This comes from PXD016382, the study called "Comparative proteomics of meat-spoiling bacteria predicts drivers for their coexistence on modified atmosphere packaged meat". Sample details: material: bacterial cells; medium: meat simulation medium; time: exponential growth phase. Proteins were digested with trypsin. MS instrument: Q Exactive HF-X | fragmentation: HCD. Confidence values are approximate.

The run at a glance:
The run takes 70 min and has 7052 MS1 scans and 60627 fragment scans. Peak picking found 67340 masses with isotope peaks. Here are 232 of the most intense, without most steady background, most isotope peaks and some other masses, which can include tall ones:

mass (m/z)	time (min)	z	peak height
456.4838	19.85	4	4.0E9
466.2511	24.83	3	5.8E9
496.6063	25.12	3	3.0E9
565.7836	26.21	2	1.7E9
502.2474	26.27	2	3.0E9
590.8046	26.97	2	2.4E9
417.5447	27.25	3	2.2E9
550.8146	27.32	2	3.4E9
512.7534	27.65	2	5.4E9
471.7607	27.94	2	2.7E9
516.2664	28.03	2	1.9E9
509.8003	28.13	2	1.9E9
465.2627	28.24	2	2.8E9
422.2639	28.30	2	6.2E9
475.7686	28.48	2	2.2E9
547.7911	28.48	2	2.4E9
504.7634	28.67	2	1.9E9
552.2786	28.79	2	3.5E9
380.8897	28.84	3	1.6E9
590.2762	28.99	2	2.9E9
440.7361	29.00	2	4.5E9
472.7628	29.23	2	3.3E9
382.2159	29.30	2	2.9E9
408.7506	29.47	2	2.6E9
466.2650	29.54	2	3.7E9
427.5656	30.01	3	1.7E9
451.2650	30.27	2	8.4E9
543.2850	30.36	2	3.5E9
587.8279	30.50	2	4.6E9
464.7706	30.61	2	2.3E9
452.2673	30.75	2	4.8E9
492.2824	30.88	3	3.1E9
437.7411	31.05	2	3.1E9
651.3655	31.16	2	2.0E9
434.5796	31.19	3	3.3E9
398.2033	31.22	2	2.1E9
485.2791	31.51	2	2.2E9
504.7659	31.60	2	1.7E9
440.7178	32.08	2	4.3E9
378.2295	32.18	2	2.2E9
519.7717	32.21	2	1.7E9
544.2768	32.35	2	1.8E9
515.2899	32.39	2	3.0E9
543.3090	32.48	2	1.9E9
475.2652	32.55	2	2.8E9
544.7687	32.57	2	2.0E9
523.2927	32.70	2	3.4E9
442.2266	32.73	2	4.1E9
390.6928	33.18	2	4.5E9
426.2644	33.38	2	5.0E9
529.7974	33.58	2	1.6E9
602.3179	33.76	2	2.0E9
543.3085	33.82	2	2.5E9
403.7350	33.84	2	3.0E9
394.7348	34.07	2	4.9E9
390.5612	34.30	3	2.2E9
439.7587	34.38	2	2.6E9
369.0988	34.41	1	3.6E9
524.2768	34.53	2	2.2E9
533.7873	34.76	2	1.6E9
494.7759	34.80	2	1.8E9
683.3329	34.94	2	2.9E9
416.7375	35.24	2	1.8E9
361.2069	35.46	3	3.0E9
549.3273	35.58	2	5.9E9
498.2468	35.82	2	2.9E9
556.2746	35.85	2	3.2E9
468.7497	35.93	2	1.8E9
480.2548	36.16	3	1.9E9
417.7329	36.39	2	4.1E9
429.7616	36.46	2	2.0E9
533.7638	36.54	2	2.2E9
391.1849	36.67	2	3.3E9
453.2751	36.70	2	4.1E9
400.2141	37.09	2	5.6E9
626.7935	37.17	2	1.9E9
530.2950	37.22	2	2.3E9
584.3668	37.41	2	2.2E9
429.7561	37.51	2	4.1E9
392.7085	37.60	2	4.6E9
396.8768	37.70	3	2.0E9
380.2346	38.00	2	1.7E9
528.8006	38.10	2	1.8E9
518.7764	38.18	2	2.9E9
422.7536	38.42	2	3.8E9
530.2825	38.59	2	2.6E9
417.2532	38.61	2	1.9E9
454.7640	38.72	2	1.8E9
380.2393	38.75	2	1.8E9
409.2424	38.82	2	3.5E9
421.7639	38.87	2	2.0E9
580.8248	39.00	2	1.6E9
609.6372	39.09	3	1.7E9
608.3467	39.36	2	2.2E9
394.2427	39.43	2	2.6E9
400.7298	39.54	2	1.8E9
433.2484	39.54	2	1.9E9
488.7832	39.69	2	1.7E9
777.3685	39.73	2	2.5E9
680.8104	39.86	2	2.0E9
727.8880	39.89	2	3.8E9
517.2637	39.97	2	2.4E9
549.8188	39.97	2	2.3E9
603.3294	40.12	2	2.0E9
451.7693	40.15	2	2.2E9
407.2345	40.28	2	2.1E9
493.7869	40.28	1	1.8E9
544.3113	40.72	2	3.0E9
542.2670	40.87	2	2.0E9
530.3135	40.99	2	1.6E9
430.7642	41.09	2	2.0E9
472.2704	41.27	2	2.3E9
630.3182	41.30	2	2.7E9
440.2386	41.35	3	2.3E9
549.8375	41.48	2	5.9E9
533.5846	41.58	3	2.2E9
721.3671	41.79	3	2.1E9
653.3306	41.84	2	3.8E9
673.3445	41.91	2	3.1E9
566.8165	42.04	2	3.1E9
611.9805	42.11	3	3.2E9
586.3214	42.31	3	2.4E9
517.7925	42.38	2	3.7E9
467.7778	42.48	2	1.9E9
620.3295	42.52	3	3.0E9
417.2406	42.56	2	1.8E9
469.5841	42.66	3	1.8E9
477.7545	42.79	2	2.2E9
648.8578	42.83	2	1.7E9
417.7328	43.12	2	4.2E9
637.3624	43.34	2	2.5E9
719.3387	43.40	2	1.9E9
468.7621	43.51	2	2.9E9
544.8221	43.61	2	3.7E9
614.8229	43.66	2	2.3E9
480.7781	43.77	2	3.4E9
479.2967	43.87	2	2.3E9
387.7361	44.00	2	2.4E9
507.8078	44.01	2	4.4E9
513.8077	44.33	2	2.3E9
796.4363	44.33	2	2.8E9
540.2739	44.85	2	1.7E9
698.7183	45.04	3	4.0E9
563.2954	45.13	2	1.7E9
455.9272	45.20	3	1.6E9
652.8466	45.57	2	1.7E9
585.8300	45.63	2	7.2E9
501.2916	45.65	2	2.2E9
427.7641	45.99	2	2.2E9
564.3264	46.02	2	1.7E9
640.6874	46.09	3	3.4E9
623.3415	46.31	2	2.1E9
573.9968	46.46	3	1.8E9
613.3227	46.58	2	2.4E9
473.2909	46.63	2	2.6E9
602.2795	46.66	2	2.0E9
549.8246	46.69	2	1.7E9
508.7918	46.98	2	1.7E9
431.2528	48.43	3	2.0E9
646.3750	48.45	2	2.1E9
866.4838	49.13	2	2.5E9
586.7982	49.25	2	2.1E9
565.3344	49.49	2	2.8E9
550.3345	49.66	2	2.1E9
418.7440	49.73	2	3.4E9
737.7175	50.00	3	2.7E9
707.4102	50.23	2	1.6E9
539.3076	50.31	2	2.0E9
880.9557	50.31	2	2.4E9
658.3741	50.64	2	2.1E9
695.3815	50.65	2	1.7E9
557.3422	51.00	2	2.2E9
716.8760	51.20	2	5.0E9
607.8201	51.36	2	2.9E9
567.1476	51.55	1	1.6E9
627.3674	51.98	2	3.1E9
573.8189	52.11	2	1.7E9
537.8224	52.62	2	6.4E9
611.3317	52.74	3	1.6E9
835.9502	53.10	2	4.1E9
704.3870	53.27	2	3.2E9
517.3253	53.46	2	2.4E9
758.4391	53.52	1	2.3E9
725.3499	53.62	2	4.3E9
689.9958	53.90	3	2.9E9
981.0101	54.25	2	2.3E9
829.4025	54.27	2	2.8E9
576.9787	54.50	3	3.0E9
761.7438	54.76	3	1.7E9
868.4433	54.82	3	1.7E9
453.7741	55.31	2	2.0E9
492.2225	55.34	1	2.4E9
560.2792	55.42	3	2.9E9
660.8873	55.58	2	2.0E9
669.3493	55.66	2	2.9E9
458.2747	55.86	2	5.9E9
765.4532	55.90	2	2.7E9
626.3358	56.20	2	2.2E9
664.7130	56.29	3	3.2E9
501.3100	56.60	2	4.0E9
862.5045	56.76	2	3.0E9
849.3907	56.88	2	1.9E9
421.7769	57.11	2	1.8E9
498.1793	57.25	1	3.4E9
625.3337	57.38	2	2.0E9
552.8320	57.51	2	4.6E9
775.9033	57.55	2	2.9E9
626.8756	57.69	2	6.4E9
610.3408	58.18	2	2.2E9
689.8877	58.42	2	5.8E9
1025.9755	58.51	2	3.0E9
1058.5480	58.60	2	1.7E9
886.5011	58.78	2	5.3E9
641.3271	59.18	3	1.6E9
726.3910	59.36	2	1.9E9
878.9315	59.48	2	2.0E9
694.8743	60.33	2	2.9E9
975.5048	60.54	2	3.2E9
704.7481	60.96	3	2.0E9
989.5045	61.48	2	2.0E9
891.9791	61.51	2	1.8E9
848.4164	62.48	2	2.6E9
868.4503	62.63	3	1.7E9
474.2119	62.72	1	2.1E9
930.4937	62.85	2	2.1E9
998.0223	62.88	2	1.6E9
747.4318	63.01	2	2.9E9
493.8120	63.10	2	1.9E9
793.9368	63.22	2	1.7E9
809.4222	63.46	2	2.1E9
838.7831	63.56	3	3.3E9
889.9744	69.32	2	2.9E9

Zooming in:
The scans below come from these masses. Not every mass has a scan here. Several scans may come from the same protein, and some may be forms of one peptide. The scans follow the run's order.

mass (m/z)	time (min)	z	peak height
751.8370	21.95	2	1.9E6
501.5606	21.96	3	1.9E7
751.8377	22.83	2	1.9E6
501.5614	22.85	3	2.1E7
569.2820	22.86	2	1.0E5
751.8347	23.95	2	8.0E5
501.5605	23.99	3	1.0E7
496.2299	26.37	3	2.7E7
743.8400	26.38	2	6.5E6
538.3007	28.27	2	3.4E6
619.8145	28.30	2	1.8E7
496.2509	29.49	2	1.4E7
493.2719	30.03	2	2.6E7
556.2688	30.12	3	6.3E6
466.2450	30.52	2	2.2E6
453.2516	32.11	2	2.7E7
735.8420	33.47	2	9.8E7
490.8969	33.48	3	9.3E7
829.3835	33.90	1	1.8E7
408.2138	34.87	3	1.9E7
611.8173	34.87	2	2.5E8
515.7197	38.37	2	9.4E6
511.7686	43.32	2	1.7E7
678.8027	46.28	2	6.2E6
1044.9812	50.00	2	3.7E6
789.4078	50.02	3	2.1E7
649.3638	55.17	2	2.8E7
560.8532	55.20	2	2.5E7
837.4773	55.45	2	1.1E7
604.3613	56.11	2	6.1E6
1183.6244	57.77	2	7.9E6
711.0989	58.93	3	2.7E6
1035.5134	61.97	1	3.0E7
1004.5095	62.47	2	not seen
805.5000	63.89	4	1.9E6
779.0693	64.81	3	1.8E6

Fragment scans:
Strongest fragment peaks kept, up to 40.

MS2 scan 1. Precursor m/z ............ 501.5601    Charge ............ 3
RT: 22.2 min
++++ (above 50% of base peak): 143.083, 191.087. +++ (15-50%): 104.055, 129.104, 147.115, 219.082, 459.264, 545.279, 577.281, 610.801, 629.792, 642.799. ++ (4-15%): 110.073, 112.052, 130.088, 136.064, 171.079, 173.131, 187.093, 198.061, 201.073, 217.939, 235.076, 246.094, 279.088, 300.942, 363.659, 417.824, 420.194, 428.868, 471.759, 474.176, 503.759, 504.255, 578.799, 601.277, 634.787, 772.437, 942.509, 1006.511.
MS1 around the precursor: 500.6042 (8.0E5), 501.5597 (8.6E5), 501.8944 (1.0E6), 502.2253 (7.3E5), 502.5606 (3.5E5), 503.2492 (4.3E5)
Peak labels:
y1+ +K: 147.115
y4+ +PSQ: 459.264
y7+ +GQK: 772.437
y9+ +SM(+15.99): 1006.511
y9++: 503.759
y10++ +M(+15.99): 577.281
y11++ +M: 642.799
y11+++: 428.868
b2+ +SM: 219.082
y1-H2O+: 129.104
y1-NH3+: 130.088
y9-CH4SO+: 942.509
y9-CH4SO++: 471.759
y10-CH4SO++: 545.279
y11-CH4SO++: 610.801
b2-H2O+: 201.073
a2+: 191.087
imm(M): 104.055
Best candidate: SMMM(+15.99)SM(+15.99)GQKPSQK 95%
Protein: UPF0154 protein KIJ07_06530 (KIJ07_06530, A0ABS7V558)

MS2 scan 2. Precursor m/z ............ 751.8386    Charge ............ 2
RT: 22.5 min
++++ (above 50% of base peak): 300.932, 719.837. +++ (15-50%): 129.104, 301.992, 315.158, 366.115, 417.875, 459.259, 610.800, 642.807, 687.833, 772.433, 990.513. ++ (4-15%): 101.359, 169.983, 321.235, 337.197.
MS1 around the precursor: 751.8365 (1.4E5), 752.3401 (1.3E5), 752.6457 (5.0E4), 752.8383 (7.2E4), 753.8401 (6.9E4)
Peak labels:
y4+: 459.259
y7+ +GQK: 772.433
y9+ +SM: 990.513
b3+ +SMM(+15.99): 366.115
Best candidate: SMM(+15.99)M(+15.99)SMGQKPSQK 55%; SM(+15.99)MM(+15.99)SMGQKPSQK 30%
The peaks do not settle the modification site.
Protein: UPF0154 protein KIJ07_06530 (KIJ07_06530, A0ABS7V558), if the peptide is right

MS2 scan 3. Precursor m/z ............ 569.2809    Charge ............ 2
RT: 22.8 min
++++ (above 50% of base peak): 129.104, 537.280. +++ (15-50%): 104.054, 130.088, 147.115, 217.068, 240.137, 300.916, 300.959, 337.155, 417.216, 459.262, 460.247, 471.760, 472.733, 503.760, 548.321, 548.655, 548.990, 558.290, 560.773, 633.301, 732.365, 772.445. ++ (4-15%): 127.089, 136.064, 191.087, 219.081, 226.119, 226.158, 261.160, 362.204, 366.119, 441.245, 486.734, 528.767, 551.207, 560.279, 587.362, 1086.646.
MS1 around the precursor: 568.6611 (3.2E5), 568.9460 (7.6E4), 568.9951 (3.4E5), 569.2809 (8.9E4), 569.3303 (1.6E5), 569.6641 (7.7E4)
Compared with scan 1, this peptide measures about 365.11 Da lighter. The peaks in common include that scan's y1+, y4+, y7+ and y9++. Shifted by that mass, divided by the ion's charge: scan 1's y11++ to 460.247 (y8++ here).
Peak labels:
y1+ +K: 147.115
y3+ +SQ: 362.204
y4+ +P: 459.262
y5+ +K: 587.362
y7+ +GQ: 772.445
y8++ +M(+15.99): 460.247
y9++ +S: 503.760
b2+ +MS: 219.081
b3+ +M(+15.99): 366.119
b5+ +GQ: 551.207
y1-H2O+: 129.104
y1-NH3+: 130.088
y4-H2O+: 441.245
y9-CH4SO++: 471.760
a2+: 191.087
parent-CH4SO++: 537.280
parent-H2O++: 560.279
parent-NH3++: 560.773
imm(M): 104.054
Best candidate: MSM(+15.99)GQKPSQK 99%
Protein: UPF0154 protein KIJ07_06530 (KIJ07_06530, A0ABS7V558)

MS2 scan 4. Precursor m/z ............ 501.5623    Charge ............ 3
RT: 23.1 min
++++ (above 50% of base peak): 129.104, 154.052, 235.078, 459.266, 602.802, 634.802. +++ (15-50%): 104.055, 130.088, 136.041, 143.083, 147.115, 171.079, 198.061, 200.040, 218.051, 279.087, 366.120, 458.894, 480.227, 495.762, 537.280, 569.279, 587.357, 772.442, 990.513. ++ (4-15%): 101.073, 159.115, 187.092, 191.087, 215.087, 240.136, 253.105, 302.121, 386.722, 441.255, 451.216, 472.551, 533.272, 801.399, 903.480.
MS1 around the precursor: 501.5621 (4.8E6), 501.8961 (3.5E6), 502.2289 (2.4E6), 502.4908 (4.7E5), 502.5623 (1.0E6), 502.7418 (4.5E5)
Same precursor as scan 1. A modification may sit on another residue here, which would move the fragments between the two sites. Recurring here: that scan's y1+, y4+ and y7+.
Peak labels:
y1+ +K: 147.115
y4+ +PSQ: 459.266
y5+ +K: 587.357
y7+ +GQ: 772.442
y7++: 386.722
y8+ +M: 903.480
y9+ +S: 990.513
y9++: 495.762
y10++ +M(+15.99): 569.279
y11++ +M: 634.802
y12+++ +M(+15.99): 472.551
b2+ +SM(+15.99): 235.078
b3+ +M: 366.120
y1-H2O+: 129.104
y1-NH3+: 130.088
y4-H2O+: 441.255
y10-CH4SO++: 537.280
y11-CH4SO++: 602.802
b2-CH4SO+: 171.079
b3-CH4SO+: 302.121
parent-CH4SO+++: 480.227
imm(Q): 101.073
imm(M): 104.055
Best candidate: SM(+15.99)MM(+15.99)SMGQKPSQK 98%
Protein: UPF0154 protein KIJ07_06530 (KIJ07_06530, A0ABS7V558)

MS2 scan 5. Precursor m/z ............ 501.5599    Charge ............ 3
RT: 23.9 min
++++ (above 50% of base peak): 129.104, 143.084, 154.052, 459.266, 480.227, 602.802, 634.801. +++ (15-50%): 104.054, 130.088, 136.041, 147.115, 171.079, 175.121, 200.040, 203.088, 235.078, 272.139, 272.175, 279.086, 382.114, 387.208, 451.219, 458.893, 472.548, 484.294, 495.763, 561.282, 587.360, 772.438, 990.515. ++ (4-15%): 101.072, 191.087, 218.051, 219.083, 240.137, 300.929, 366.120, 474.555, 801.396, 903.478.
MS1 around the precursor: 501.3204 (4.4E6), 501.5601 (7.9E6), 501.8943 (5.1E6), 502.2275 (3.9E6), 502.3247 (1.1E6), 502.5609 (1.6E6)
The same precursor as scan 1, but 2 min later. A modification may sit on another residue here, which would move the fragments between the two sites. Recurring here: that scan's y1+, y4+ and y7+.
Peak labels:
y1+ +K: 147.115
y4+ +PSQ: 459.266
y5+ +K: 587.360
y7+ +GQ: 772.438
y8+ +M: 903.478
y9+ +S: 990.515
y9++: 495.763
y10++ +M: 561.282
y11++ +M(+15.99): 634.801
y12+++ +M(+15.99): 472.548
b2+ +SM(+15.99): 235.078
b3+ +M(+15.99): 382.114
y1-H2O+: 129.104
y1-NH3+: 130.088
y11-CH4SO++: 602.802
b2-CH4SO+: 171.079
parent-CH4SO+++: 480.227
internal M(+15.99)MS: 366.120
imm(Q): 101.072
imm(M): 104.054
Best candidate: SM(+15.99)M(+15.99)MSMGQKPSQK 90%; SM(+15.99)MM(+15.99)SMGQKPSQK 5%
The peaks do not settle the modification site.
Protein: UPF0154 protein KIJ07_06530 (KIJ07_06530, A0ABS7V558)

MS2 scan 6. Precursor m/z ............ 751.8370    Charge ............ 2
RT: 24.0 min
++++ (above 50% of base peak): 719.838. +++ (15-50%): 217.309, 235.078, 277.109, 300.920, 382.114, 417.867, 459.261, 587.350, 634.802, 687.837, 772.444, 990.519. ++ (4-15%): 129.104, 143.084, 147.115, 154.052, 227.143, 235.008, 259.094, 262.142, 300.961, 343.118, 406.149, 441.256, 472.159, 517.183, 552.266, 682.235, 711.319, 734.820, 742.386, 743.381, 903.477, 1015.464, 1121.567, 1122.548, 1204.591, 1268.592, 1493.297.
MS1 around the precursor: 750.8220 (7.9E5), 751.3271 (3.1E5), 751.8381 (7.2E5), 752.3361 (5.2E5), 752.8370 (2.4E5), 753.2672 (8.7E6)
The same neutral mass as scan 1, at another charge, but 2 min later. A modification may sit on another residue here, which would move the fragments between the two sites. Shared peaks include scan 1's y1+, y4+ and y7+.
Peak labels:
y1+ +K: 147.115
y4+ +PSQ: 459.261
y5+ +K: 587.350
y7+ +GQ: 772.444
y8+ +M: 903.477
y9+ +S: 990.519
y10+ +M: 1121.567
y11+ +M(+15.99): 1268.592
y11++: 634.802
b2+ +SM(+15.99): 235.078
b3+ +M(+15.99): 382.114
y1-H2O+: 129.104
y4-H2O+: 441.256
y11-CH4SO+: 1204.591
parent-CH4SO++: 719.838
Best candidate: SM(+15.99)M(+15.99)MSMGQKPSQK 99%
Protein: UPF0154 protein KIJ07_06530 (KIJ07_06530, A0ABS7V558)

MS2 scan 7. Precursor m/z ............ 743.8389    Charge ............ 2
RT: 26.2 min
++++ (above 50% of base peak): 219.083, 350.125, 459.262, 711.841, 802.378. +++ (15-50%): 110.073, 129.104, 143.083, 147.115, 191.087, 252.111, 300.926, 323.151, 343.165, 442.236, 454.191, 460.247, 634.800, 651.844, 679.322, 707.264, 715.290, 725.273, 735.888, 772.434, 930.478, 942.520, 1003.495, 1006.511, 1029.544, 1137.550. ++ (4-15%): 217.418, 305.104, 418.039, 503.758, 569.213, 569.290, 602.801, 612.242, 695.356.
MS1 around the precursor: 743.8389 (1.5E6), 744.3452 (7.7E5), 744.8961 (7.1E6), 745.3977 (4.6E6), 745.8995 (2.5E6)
Against scan 5, the neutral mass is about 15.99 Da lighter. Recurring here: scan 5's y1+, y4+, y7+ and y11++. Shifted by that mass: that scan's b2+ to 219.083.
Peak labels:
y1+ +K: 147.115
y4+ +PSQ: 459.262
y7+ +GQK: 772.434
y8++ +M(+15.99): 460.247
y9+ +S: 1006.511
y9++: 503.758
y10+ +M: 1137.550
y11++ +M: 634.800
b2+ +SM: 219.083
b3+ +M: 350.125
y1-H2O+: 129.104
y4-NH3+: 442.236
y11-CH4SO++: 602.801
a2+: 191.087
parent-CH4SO++: 711.841
Best candidate: SMMMSM(+15.99)GQKPSQK 99%
Protein: UPF0154 protein KIJ07_06530 (KIJ07_06530, A0ABS7V558)

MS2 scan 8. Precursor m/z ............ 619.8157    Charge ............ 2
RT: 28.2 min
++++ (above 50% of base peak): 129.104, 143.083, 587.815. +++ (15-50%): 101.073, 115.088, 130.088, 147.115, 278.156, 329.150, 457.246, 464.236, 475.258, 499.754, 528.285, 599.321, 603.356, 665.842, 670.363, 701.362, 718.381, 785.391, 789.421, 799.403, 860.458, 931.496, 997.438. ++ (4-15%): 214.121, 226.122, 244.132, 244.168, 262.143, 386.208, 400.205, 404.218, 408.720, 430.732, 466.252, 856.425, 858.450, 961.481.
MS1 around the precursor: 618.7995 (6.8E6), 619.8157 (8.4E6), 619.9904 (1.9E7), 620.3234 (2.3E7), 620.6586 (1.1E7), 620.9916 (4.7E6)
Peak labels:
y1+ +K: 147.115
y2+ +M: 278.156
y8+: 997.438
y1-H2O+: 129.104
y1-NH3+: 130.088
Best candidate: KLNQMM(+15.99)AQMK 45%; KLNQM(+15.99)MAQMK 45%
The peaks do not settle the modification site.
Protein: UPF0154 protein KIJ07_06530 (KIJ07_06530, A0ABS7V558)

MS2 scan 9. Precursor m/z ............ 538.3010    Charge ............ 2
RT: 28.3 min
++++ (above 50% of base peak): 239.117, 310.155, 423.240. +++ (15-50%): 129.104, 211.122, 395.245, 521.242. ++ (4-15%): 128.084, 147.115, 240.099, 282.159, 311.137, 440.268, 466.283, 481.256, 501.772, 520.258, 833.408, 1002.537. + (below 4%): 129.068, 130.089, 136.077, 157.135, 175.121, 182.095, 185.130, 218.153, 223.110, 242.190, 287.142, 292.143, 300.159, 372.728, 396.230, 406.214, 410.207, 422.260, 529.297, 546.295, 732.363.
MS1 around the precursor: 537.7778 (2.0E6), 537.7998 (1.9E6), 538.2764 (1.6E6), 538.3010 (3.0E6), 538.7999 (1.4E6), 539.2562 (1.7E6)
Peak labels:
y1+ +R: 175.121
y4+ +ELE: 546.295
y6+ +AD: 732.363
y7+ +T: 833.408
y8++ +K: 481.256
b2+ +IK: 242.190
b5+ +TAD: 529.297
y2-NH3+: 287.142
Best candidate: IKTADELER with an M+1 precursor 85%
Protein: 2-succinyl-5-enolpyruvyl-6-hydroxy-3-cyclohexene-1-carboxylate synthase (menD, A0AB35FZZ4)

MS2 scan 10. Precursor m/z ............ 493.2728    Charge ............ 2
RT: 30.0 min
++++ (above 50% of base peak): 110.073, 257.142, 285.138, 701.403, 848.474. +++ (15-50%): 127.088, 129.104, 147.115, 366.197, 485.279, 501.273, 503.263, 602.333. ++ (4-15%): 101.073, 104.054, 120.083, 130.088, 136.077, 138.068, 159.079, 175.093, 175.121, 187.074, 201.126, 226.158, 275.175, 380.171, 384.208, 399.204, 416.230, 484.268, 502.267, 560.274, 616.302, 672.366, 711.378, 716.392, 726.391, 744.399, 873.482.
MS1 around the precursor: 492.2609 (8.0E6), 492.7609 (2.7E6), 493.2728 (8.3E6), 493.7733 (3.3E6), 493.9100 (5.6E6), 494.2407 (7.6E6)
Peak labels:
y1+ +R: 175.121
y4+ +PGS: 416.230
y5+ +S: 503.263
y6+ +V: 602.333
y7+ +V: 701.403
y8+ +F: 848.474
b2+ +HF: 285.138
b3+ +V: 384.208
y4-NH3+: 399.204
b3-H2O+: 366.197
a2+: 257.142
parent-H2O++: 484.268
imm(H): 110.073
imm(F): 120.083
Best candidate: HFVVSPGSR 99%
Protein: 2-succinyl-5-enolpyruvyl-6-hydroxy-3-cyclohexene-1-carboxylate synthase (menD, A0AB35FZZ4)

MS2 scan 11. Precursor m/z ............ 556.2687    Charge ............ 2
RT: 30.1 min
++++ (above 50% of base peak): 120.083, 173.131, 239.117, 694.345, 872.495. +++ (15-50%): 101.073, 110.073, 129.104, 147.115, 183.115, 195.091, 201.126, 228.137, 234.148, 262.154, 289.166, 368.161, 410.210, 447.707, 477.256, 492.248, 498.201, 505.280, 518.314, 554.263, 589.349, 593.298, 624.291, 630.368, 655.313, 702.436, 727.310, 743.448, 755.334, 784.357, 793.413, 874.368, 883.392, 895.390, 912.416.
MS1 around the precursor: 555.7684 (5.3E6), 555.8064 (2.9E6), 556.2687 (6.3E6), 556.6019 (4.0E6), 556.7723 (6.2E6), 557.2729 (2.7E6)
Peak labels:
y1+ +K: 147.115
y4+ +AQM: 477.256
y5+ +M(+15.99): 624.291
y6+ +M: 755.334
y7+ +Q: 883.392
b2+ +LN: 228.137
y1-H2O+: 129.104
imm(Q): 101.073
Best candidate: LNQMM(+15.99)AQMK with an M+1 precursor 85%
Protein: UPF0154 protein KIJ07_06530 (KIJ07_06530, A0ABS7V558)

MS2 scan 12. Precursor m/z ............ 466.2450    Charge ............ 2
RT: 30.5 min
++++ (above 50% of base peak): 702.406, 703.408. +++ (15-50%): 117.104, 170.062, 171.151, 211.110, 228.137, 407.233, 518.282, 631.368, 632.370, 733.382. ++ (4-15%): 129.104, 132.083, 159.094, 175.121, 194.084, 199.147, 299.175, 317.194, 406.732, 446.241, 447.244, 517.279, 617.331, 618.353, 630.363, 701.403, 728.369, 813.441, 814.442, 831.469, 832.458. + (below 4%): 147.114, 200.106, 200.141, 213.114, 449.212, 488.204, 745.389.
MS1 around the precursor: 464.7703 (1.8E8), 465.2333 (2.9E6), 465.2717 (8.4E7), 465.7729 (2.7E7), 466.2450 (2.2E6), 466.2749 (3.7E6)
Peak labels:
y1+ +K: 147.114
y5+: 617.331
y6+ +Q: 745.389
y6-NH3+: 728.369
imm(W): 159.094
Best candidate: WQDLNQK 45%
Protein: 2-succinyl-5-enolpyruvyl-6-hydroxy-3-cyclohexene-1-carboxylate synthase (menD, A0AB35FZZ4), if the peptide is right

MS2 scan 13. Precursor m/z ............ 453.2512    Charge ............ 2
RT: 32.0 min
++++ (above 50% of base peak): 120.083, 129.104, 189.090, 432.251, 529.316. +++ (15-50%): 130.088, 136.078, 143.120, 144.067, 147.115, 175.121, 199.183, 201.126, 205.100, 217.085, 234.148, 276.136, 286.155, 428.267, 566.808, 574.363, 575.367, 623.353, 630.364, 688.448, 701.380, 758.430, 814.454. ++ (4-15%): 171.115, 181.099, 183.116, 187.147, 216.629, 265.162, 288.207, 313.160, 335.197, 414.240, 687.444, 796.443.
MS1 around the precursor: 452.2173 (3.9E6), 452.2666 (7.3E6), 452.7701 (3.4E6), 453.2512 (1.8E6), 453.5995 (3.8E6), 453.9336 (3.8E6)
Peak labels:
y1+ +R: 175.121
y4+ +VSA: 432.251
y4++: 216.629
y5+ +P: 529.316
y5++: 265.162
y6+ +T: 630.364
y8+ +GA: 758.430
b2+ +FG: 205.100
b3+ +A: 276.136
imm(F): 120.083
Best candidate: FGATPVSAR 99%
Protein: 2-succinyl-5-enolpyruvyl-6-hydroxy-3-cyclohexene-1-carboxylate synthase (menD, A0AB35FZZ4)

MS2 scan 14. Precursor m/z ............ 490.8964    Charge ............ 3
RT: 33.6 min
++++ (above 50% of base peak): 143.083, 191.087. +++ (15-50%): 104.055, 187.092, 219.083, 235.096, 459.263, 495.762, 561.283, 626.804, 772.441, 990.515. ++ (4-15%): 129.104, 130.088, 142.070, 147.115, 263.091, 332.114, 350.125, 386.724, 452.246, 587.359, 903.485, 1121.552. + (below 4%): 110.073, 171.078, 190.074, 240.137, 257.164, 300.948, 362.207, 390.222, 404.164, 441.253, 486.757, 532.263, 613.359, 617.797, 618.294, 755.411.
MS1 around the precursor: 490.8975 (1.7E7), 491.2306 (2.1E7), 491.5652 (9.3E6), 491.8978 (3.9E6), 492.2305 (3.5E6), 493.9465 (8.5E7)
Compared with scan 7, the neutral mass is about 16.00 Da lighter. The peaks in common include that scan's b2+, b3+, y1+, y4+ and y7+. Shifted by that mass, divided by the ion's charge: that scan's y8++ to 452.246, y9+ to 990.515, y9++ to 495.762, y10+ to 1121.552, y11++ to 626.804.
Peak labels:
y1+ +K: 147.115
y3+ +SQ: 362.207
y4+ +P: 459.263
y5+ +K: 587.359
y7+ +GQ: 772.441
y7++: 386.724
y8+ +M: 903.485
y8++: 452.246
y9+ +S: 990.515
y9++: 495.762
y10+ +M: 1121.552
y10++: 561.283
y11++ +M: 626.804
b2+ +SM: 219.083
b3+ +M: 350.125
y1-H2O+: 129.104
y1-NH3+: 130.088
y2-H2O+: 257.164
y4-H2O+: 441.253
y7-NH3+: 755.411
y9-H2O++: 486.757
y11-H2O++: 617.797
y11-NH3++: 618.294
b3-H2O+: 332.114
a2+: 191.087
internal MM-CO: 235.096
internal MM: 263.091
internal SMGQ: 404.164
imm(M): 104.055
Best candidate: SMMMSMGQKPSQK 99%
Protein: UPF0154 protein KIJ07_06530 (KIJ07_06530, A0ABS7V558)

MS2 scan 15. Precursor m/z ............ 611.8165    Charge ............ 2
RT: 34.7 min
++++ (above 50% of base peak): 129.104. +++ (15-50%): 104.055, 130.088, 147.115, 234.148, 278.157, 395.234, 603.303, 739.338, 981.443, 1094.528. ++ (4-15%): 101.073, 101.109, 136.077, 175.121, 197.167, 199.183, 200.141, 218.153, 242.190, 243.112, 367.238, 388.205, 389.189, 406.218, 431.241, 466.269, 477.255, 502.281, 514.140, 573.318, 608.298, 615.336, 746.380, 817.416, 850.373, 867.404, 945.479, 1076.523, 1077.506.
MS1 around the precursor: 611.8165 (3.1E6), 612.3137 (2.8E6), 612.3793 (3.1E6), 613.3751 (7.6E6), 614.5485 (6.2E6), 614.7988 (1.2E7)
Peak labels:
y1+ +K: 147.115
y2+ +M: 278.157
y3+ +Q: 406.218
y4+ +A: 477.255
y5+ +M: 608.298
y6+ +M: 739.338
y7+ +Q: 867.404
y8+ +N: 981.443
y9+ +L: 1094.528
b2+ +KL: 242.190
b5+ +NQM: 615.336
b6+ +M: 746.380
b7+ +A: 817.416
b8+ +Q: 945.479
b9+ +M: 1076.523
y1-H2O+: 129.104
y1-NH3+: 130.088
y3-H2O+: 388.205
y3-NH3+: 389.189
y7-NH3+: 850.373
y9-NH3+: 1077.506
a1+: 101.109
parent-NH3++: 603.303
internal NQ: 243.112
imm(Q): 101.073
imm(M): 104.055
Best candidate: KLNQMMAQMK 99%
Protein: UPF0154 protein KIJ07_06530 (KIJ07_06530, A0ABS7V558)

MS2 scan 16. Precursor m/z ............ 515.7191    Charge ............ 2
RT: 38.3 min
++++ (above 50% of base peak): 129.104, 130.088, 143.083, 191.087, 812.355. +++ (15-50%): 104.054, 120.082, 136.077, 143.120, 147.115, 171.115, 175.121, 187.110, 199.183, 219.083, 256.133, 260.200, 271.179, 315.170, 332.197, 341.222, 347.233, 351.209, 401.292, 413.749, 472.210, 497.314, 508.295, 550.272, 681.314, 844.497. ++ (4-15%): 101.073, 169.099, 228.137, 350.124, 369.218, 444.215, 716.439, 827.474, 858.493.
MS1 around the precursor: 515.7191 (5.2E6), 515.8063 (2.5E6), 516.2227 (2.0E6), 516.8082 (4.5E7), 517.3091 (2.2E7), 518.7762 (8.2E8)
Compared with scan 14, the neutral mass is about 440.24 Da lighter. The peaks in common include that scan's b2+, b3+ and y1+. Moved by the same mass: that scan's y7+ to 332.197 (y3+ here), y9+ to 550.272 (y5+ here), y10+ to 681.314 (y6+ here).
Peak labels:
y1+ +K: 147.115
y3+ +GQ: 332.197
y5+ +SM: 550.272
y6+ +M: 681.314
y7+ +M: 812.355
b2+ +SM: 219.083
b3+ +M: 350.124
y1-H2O+: 129.104
y1-NH3+: 130.088
y3-NH3+: 315.170
a2+: 191.087
imm(Q): 101.073
imm(M): 104.054
Best candidate: SMMMSMGQK 99%
Protein: UPF0154 protein KIJ07_06530 (KIJ07_06530, A0ABS7V558)

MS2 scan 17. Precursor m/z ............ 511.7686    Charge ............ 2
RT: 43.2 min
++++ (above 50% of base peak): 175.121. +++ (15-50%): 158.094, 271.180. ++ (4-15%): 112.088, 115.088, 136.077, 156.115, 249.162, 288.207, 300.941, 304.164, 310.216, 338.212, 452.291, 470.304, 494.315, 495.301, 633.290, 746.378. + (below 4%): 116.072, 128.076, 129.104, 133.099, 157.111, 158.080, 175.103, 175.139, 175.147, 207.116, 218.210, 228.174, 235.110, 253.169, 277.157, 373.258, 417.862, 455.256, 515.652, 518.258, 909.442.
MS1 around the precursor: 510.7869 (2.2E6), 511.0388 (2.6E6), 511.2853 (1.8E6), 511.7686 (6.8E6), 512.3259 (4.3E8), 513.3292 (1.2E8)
Peak labels:
y1+ +R: 175.121
y2+ +E: 304.164
y4+ +VD: 518.258
y5+ +D: 633.290
y6+ +I: 746.378
y7+ +Y: 909.442
b2+ +LY: 277.157
y1-H2O+: 157.111
y1-NH3+: 158.094
a2+: 249.162
imm(R-NH3): 112.088
imm(Y): 136.077
Best candidate: LYIDVDER 90%
Protein: 2-succinyl-5-enolpyruvyl-6-hydroxy-3-cyclohexene-1-carboxylate synthase (menD, A0AB35FZZ4)

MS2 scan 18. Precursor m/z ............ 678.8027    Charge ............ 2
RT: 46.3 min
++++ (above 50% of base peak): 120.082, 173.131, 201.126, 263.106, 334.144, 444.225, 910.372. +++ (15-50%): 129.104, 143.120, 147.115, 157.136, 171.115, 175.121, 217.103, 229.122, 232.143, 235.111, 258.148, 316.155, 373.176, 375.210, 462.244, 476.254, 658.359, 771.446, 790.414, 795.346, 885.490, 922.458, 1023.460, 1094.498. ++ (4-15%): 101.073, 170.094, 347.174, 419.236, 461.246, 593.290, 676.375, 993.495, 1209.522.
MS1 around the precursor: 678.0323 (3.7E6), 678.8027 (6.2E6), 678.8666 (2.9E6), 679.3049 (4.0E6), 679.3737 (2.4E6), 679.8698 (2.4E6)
Peak labels:
y1+ +K: 147.115
y3+ +PM: 375.210
y4+ +S: 462.244
y5+ +M: 593.290
y7+ +DS: 795.346
y8+ +D: 910.372
y9+ +I: 1023.460
y10+ +A: 1094.498
y11+ +D: 1209.522
b2+ +FD: 263.106
b3+ +A: 334.144
y1-H2O+: 129.104
a2+: 235.111
internal ID: 229.122
imm(F): 120.082
Best candidate: FDAIDDSMSPMK 99%
Protein: 2-succinyl-5-enolpyruvyl-6-hydroxy-3-cyclohexene-1-carboxylate synthase (menD, A0AB35FZZ4)
Likely also present: TVDLVDKADVSVNSLSGGQK, charge 3, m/z 678.03; its peaks: b2+ 201.126, b3+ 316.155, y5+ 476.254, y7+ 676.375, y8+ 790.414

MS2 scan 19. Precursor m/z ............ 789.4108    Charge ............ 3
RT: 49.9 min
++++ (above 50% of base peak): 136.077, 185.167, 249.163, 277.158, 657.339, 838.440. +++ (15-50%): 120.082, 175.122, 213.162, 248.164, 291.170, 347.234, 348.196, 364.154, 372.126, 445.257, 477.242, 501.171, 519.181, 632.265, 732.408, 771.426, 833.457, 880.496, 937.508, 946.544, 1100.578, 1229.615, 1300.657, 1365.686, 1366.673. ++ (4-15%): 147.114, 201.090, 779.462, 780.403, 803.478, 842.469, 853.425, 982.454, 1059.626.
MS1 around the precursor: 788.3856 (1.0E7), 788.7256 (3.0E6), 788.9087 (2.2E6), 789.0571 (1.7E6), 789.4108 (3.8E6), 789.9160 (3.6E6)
Peak labels:
y1+ +K: 147.114
y8+: 937.508
y10+ +YQ(+0.98): 1229.615
y4-H2O+: 477.242
imm(F): 120.082
imm(Y): 136.077
Best candidate: VVIIAGPNEGADYQ(+0.98)SELLNFSK with an M+1 precursor 25%; VVIIAGPN(+0.98)EGADYQSELLNFSK with an M+1 precursor 15%
Protein: 2-succinyl-5-enolpyruvyl-6-hydroxy-3-cyclohexene-1-carboxylate synthase (menD, A0AB35FZZ4), if the peptide is right

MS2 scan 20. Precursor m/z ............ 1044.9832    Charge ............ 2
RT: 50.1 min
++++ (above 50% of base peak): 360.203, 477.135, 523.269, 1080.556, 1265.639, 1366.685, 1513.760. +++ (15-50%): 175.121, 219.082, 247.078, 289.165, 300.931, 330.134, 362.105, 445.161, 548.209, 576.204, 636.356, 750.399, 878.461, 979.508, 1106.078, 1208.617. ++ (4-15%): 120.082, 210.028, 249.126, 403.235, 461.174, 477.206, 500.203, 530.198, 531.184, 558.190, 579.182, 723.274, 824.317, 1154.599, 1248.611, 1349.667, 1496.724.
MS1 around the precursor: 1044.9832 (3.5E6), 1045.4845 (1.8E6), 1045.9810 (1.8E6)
Peak labels:
y1+ +R: 175.121
y2+ +N: 289.165
y3+ +A: 360.203
y4+ +Y: 523.269
y5+ +I: 636.356
y6+ +N: 750.399
y7+ +Q: 878.461
y8+ +T: 979.508
y9+ +T: 1080.556
y10+ +Q: 1208.617
y11+ +G: 1265.639
y12+ +T: 1366.685
y13+ +F: 1513.760
b2+ +DM: 247.078
b3+ +D: 362.105
b4+ +D: 477.135
b5+ +V: 576.204
b6+ +F: 723.274
b7+ +T: 824.317
y11-NH3+: 1248.611
y12-NH3+: 1349.667
y13-NH3+: 1496.724
b5-H2O+: 558.190
a2+: 219.082
a5+: 548.209
internal FT: 249.126
internal DDV: 330.134
internal MDDV: 461.174
internal DDVF: 477.206
imm(F): 120.082
Best candidate: DMDDVFTGQTTQNIYANR 99%
Protein: 2-succinyl-5-enolpyruvyl-6-hydroxy-3-cyclohexene-1-carboxylate synthase (menD, A0AB35FZZ4)

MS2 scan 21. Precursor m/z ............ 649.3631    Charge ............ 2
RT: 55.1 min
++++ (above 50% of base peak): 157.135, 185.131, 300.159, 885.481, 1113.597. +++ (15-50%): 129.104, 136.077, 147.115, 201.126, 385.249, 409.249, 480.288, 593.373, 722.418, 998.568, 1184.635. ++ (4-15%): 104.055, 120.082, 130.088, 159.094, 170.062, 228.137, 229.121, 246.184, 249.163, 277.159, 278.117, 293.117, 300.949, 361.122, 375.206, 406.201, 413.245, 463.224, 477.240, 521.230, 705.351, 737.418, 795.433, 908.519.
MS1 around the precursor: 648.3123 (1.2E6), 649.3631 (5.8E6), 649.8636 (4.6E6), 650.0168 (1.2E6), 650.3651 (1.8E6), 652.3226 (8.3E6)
Peak labels:
y1+ +K: 147.115
y2+ +V: 246.184
y3+ +Y: 409.249
y4+ +A: 480.288
y5+ +L: 593.373
y6+ +E: 722.418
y7+ +Y: 885.481
y8+ +L: 998.568
y9+ +D: 1113.597
y10+ +A: 1184.635
b2+ +IA: 185.131
b3+ +D: 300.159
b4+ +L: 413.245
b6+ +YE: 705.351
y1-H2O+: 129.104
y1-NH3+: 130.088
a2+: 157.135
a4+: 385.249
internal DL-CO: 201.126
internal DL: 229.121
internal LY-CO: 249.163
internal LY: 277.159
internal YE: 293.117
internal LYE: 406.201
internal ADLY: 463.224
internal YELA: 477.240
internal DLYE: 521.230
imm(Y): 136.077
Best candidate: IADLYELAYVK 99%
Protein: 2-succinyl-5-enolpyruvyl-6-hydroxy-3-cyclohexene-1-carboxylate synthase (menD, A0AB35FZZ4)

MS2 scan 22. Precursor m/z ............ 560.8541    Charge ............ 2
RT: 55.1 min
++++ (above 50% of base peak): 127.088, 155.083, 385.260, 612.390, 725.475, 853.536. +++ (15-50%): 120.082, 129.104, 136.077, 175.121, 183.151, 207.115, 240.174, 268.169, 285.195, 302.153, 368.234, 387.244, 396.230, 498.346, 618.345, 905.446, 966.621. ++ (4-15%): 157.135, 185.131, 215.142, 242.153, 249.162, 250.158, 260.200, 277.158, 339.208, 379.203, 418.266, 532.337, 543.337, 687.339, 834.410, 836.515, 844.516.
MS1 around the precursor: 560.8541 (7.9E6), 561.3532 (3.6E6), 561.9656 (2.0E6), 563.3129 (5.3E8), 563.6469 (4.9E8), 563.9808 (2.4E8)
Peak labels:
y1+ +R: 175.121
y3+ +PL: 385.260
y4+ +L: 498.346
y5+ +N: 612.390
y6+ +I: 725.475
y7+ +Q: 853.536
y8+ +L: 966.621
y9++ +P: 532.337
b2+ +GP: 155.083
b3+ +L: 268.169
b4+ +Q: 396.230
y3-NH3+: 368.234
y7-NH3+: 836.515
b3-H2O+: 250.158
b4-NH3+: 379.203
a2+: 127.088
a3+: 240.174
internal LQ: 242.153
internal PLQ: 339.208
Best candidate: GPLQINLPLR 99%
Protein: 2-succinyl-5-enolpyruvyl-6-hydroxy-3-cyclohexene-1-carboxylate synthase (menD, A0AB35FZZ4)

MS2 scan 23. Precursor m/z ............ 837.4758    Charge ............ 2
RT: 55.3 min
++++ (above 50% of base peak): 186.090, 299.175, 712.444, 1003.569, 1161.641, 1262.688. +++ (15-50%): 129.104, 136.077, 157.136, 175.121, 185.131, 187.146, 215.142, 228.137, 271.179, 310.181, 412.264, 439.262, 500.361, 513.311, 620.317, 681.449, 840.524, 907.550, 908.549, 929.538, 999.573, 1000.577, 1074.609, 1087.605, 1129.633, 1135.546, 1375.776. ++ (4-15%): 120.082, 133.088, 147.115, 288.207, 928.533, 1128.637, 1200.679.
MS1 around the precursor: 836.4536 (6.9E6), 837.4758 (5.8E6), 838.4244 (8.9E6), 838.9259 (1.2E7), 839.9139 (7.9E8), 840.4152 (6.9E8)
Peak labels:
y1+ +R: 175.121
y2+ +I: 288.207
y4+ +LV: 500.361
y6+ +PD: 712.444
y8+ +YQ: 1003.569
y9+ +A: 1074.609
y10+ +S: 1161.641
y11+ +T: 1262.688
y12+ +L: 1375.776
b2+ +AN: 186.090
b3+ +I: 299.175
b4+ +L: 412.264
b5+ +T: 513.311
a3+: 271.179
internal LT-CO: 187.146
internal LT: 215.142
internal NI: 228.137
imm(Y): 136.077
Best candidate: ANILTSAYQPDLVIR 99%
Protein: 2-succinyl-5-enolpyruvyl-6-hydroxy-3-cyclohexene-1-carboxylate synthase (menD, A0AB35FZZ4)

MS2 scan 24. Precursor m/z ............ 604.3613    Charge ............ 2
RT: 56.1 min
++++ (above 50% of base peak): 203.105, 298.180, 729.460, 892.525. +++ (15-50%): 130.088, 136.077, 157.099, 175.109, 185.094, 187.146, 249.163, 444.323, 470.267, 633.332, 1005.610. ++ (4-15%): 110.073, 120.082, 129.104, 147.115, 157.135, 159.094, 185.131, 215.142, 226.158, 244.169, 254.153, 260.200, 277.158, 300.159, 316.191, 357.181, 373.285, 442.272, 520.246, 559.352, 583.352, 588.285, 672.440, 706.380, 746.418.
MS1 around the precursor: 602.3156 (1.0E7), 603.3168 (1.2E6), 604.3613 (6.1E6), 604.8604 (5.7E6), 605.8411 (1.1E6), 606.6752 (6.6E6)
Peak labels:
y1+ +K: 147.115
y2+ +I: 260.200
y3+ +L: 373.285
y4+ +A: 444.323
y5+ +D: 559.352
y6+ +I: 672.440
y7+ +G: 729.460
y8+ +Y: 892.525
y9+ +I: 1005.610
b2+ +TT: 203.105
b3+ +I: 316.191
y1-H2O+: 129.104
y1-NH3+: 130.088
b2-H2O+: 185.094
b3-H2O+: 298.180
a2+: 175.109
internal AL-CO: 157.135
internal AL: 185.131
internal TI-CO: 187.146
internal TI: 215.142
internal IY-CO: 249.163
internal IY: 277.158
internal IDA: 300.159
internal GIDA: 357.181
imm(Y): 136.077
Best candidate: TTIYGIDALIK 99%
Protein: 2-succinyl-5-enolpyruvyl-6-hydroxy-3-cyclohexene-1-carboxylate synthase (menD, A0AB35FZZ4)

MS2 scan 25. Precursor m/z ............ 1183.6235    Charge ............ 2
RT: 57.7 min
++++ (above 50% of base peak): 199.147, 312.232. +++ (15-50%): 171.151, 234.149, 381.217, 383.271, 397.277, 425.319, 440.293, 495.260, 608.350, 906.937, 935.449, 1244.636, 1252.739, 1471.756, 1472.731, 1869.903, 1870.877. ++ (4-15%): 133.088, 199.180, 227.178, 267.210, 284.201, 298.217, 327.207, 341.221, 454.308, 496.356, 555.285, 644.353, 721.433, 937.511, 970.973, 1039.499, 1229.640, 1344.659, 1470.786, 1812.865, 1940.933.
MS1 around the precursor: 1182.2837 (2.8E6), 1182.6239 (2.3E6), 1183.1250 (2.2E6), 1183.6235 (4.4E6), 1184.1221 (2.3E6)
Peak labels:
y2+ +SK: 234.149
y3+ +F: 381.217
y4+ +N: 495.260
y5+ +L: 608.350
y6+ +L: 721.433
y8+ +SE: 937.511
y11+ +DYQ(+0.98): 1344.659
y16+: 1812.865
y16++: 906.937
y17++ +G: 935.449
y18+ +A: 1940.933
b2+ +VV: 199.147
b3+ +I: 312.232
b4+ +I: 425.319
b5+ +A: 496.356
a2+: 171.151
internal II: 227.178
internal IIA: 298.217
internal LLN: 341.221
Best candidate: VVIIAGPNEGADYQ(+0.98)SELLNFSK with an M+1 precursor 90%
Protein: 2-succinyl-5-enolpyruvyl-6-hydroxy-3-cyclohexene-1-carboxylate synthase (menD, A0AB35FZZ4)

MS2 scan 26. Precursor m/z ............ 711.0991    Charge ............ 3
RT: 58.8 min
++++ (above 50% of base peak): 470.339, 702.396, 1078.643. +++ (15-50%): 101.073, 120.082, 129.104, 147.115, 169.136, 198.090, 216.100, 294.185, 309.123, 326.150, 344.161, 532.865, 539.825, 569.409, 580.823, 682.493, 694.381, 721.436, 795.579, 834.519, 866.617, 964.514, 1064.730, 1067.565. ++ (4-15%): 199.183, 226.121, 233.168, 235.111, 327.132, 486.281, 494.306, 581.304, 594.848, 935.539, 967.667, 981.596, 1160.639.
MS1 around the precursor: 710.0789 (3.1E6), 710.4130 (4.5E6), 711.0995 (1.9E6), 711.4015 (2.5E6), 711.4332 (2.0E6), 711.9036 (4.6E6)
Peak labels:
y1+ +K: 147.115
y4+ +PLL: 470.339
y5+ +V: 569.409
y6+ +I: 682.493
y7+ +I: 795.579
y8+ +A: 866.617
y9+ +T: 967.667
y10+ +P: 1064.730
y10++: 532.865
b4+: 486.281
b9+: 1067.565
y1-H2O+: 129.104
imm(Q): 101.073
Best candidate: KPLM(+15.99)PQLNEPTAIIVPLLK 99%
Protein: 2-succinyl-5-enolpyruvyl-6-hydroxy-3-cyclohexene-1-carboxylate synthase (menD, A0AB35FZZ4)
Likely also present: QSQPFLNLTVFK, charge 2, m/z 711.40; its peaks: b2+ 216.100, y2+ 294.185, b3+ 344.161, y4+ 494.306, y6+ 721.436, y7+ 834.519, y9+ 1078.643

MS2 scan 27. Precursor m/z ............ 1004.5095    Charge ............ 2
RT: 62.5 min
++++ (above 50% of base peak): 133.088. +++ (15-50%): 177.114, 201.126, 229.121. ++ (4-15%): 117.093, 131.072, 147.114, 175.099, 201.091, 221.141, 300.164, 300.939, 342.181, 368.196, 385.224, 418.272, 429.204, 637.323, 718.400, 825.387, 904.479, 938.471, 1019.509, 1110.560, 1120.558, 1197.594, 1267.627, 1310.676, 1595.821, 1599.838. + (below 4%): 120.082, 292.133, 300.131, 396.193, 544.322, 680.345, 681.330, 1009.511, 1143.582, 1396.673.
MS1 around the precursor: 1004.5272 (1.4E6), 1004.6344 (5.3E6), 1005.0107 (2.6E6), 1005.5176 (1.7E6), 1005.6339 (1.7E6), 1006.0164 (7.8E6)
Peak labels:
y1+ +K: 147.114
y6+: 637.323
y8+ +GM: 825.387
y9+ +L: 938.471
y10+ +A: 1009.511
y11+ +T: 1110.560
y12+ +S: 1197.594
y13+ +I: 1310.676
y16+ +DGI: 1595.821
b4+: 300.131
b5-NH3+: 396.193
b8-H2O+: 680.345
b8-NH3+: 681.330
Best candidate: GANGIDGIISTALGMSSTSQK 90%
Protein: 2-succinyl-5-enolpyruvyl-6-hydroxy-3-cyclohexene-1-carboxylate synthase (menD, A0AB35FZZ4)

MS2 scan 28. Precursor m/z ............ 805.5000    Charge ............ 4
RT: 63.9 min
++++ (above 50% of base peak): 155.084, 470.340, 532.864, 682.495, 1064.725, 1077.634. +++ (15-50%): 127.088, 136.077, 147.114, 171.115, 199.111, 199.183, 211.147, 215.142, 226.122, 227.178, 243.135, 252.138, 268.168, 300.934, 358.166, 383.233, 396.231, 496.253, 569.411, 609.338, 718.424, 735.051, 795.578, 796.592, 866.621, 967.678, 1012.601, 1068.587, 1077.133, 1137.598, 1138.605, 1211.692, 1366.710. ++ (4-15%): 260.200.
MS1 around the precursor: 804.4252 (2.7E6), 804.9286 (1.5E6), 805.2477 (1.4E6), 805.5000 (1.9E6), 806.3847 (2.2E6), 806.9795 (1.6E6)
Peak labels:
y1+ +K: 147.114
y2+ +L: 260.200
y4+ +PL: 470.340
y5+ +V: 569.411
y6+ +I: 682.495
y7+ +I: 795.578
y8+ +A: 866.621
y9+ +T: 967.678
y10+ +P: 1064.725
y10++: 532.864
b2+ +GP: 155.084
b3+ +L: 268.168
b4+ +Q: 396.231
b18++: 1012.601
b19++ +E: 1077.133
b19+++: 718.424
b22++ +PTA: 1211.692
a2+: 127.088
internal PT-CO: 171.115
internal PT: 199.111
internal II-CO: 199.183
internal PL: 211.147
internal PQ: 226.122
internal II: 227.178
internal PTAI: 383.233
b19++ isotope: 1077.634
Best candidate: GPLQINLPLRKPLMPQLNEPTAIIVPLLK with an M+2 precursor 90%
Protein: 2-succinyl-5-enolpyruvyl-6-hydroxy-3-cyclohexene-1-carboxylate synthase (menD, A0AB35FZZ4)

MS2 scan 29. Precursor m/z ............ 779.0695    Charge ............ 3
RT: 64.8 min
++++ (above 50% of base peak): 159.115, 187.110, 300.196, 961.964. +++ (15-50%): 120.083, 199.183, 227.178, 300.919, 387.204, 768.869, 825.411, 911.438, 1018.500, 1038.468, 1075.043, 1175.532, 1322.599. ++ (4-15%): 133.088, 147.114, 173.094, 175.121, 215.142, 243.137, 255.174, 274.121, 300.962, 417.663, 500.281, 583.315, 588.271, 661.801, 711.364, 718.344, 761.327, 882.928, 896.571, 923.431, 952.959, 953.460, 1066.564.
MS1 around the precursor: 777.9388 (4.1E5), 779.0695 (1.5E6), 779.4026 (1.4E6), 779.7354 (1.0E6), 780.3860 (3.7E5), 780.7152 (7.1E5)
Peak labels:
y1+ +R: 175.121
y8+: 923.431
y9+ +D: 1038.468
y10+ +H: 1175.532
y10++: 588.271
y11+ +F: 1322.599
y11++: 661.801
y12++ +L: 718.344
y13++ +T: 768.869
y14++ +L: 825.411
y15++ +D: 882.928
y16++ +G: 911.438
y17++ +T: 961.964
y18++ +L: 1018.500
y19++ +L: 1075.043
b2+ +SV: 187.110
b3+ +L: 300.196
y17-H2O++: 952.959
y17-NH3++: 953.460
a2+: 159.115
internal LL-CO: 199.183
internal LT: 215.142
internal LL: 227.178
imm(F): 120.083
Best candidate: SVLLTGDLTLFHDMNGLMMAR 99%
Protein: 2-succinyl-5-enolpyruvyl-6-hydroxy-3-cyclohexene-1-carboxylate synthase (menD, A0AB35FZZ4)

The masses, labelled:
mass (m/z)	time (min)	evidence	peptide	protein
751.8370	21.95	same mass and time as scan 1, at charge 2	SMMM(+15.99)SM(+15.99)GQKPSQK	UPF0154 protein KIJ07_06530 (A0ABS7V558)
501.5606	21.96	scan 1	SMMM(+15.99)SM(+15.99)GQKPSQK	UPF0154 protein KIJ07_06530 (A0ABS7V558)
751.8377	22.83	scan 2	SMM(+15.99)M(+15.99)SMGQKPSQK (uncertain)	UPF0154 protein KIJ07_06530 (A0ABS7V558), if the peptide is right
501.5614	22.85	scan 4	SM(+15.99)MM(+15.99)SMGQKPSQK	UPF0154 protein KIJ07_06530 (A0ABS7V558)
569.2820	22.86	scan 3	MSM(+15.99)GQKPSQK	UPF0154 protein KIJ07_06530 (A0ABS7V558)
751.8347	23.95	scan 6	SM(+15.99)M(+15.99)MSMGQKPSQK	UPF0154 protein KIJ07_06530 (A0ABS7V558)
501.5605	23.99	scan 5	SM(+15.99)M(+15.99)MSMGQKPSQK (site uncertain)	UPF0154 protein KIJ07_06530 (A0ABS7V558)
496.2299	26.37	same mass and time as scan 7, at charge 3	SMMMSM(+15.99)GQKPSQK	UPF0154 protein KIJ07_06530 (A0ABS7V558)
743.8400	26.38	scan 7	SMMMSM(+15.99)GQKPSQK	UPF0154 protein KIJ07_06530 (A0ABS7V558)
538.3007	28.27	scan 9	IKTADELER with an M+1 precursor	menD
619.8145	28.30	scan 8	KLNQMM(+15.99)AQMK (site uncertain)	UPF0154 protein KIJ07_06530 (A0ABS7V558)
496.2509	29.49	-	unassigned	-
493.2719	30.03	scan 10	HFVVSPGSR	menD
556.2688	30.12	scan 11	LNQMM(+15.99)AQMK with an M+1 precursor	UPF0154 protein KIJ07_06530 (A0ABS7V558)
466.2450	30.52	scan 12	WQDLNQK (only a guess)	menD, if the peptide is right
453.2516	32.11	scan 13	FGATPVSAR	menD
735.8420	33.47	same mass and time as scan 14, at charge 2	SMMMSMGQKPSQK	UPF0154 protein KIJ07_06530 (A0ABS7V558)
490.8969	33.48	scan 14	SMMMSMGQKPSQK	UPF0154 protein KIJ07_06530 (A0ABS7V558)
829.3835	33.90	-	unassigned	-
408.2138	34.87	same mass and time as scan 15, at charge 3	KLNQMMAQMK	UPF0154 protein KIJ07_06530 (A0ABS7V558)
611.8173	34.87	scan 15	KLNQMMAQMK	UPF0154 protein KIJ07_06530 (A0ABS7V558)
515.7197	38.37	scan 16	SMMMSMGQK	UPF0154 protein KIJ07_06530 (A0ABS7V558)
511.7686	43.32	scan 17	LYIDVDER	menD
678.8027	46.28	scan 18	FDAIDDSMSPMK	menD
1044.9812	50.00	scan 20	DMDDVFTGQTTQNIYANR	menD
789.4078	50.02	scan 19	VVIIAGPNEGADYQ(+0.98)SELLNFSK with an M+1 precursor (only a guess)	menD, if the peptide is right
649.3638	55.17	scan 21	IADLYELAYVK	menD
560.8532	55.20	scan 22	GPLQINLPLR	menD
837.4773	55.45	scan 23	ANILTSAYQPDLVIR	menD
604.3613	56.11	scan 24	TTIYGIDALIK	menD
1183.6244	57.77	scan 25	VVIIAGPNEGADYQ(+0.98)SELLNFSK with an M+1 precursor	menD
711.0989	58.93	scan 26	KPLM(+15.99)PQLNEPTAIIVPLLK	menD
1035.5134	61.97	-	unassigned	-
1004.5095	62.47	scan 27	GANGIDGIISTALGMSSTSQK	menD
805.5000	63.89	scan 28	GPLQINLPLRKPLMPQLNEPTAIIVPLLK with an M+2 precursor	menD
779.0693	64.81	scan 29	SVLLTGDLTLFHDMNGLMMAR	menD

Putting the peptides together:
- Scans 1, 3, 4, 5, 6, 7, 8, 11, 14, 15 and 16: 5 peptides of UPF0154 protein KIJ07_06530 (KIJ07_06530, A0ABS7V558). These scans cover residues 48-70 of its 79 residues. Scan 2 may belong here too.
- Scans 9, 10, 13, 17, 18, 20, 21, 22, 23, 24, 25, 26, 27, 28 and 29: 15 peptides of 2-succinyl-5-enolpyruvyl-6-hydroxy-3-cyclohexene-1-carboxylate synthase (menD, A0AB35FZZ4). These scans cover residues 24-32, 52-59, 169-209, 215-236, 254-288, 382-420, 422-442 and 488-507 of its 542 residues. Scans 12 and 19 may belong here too.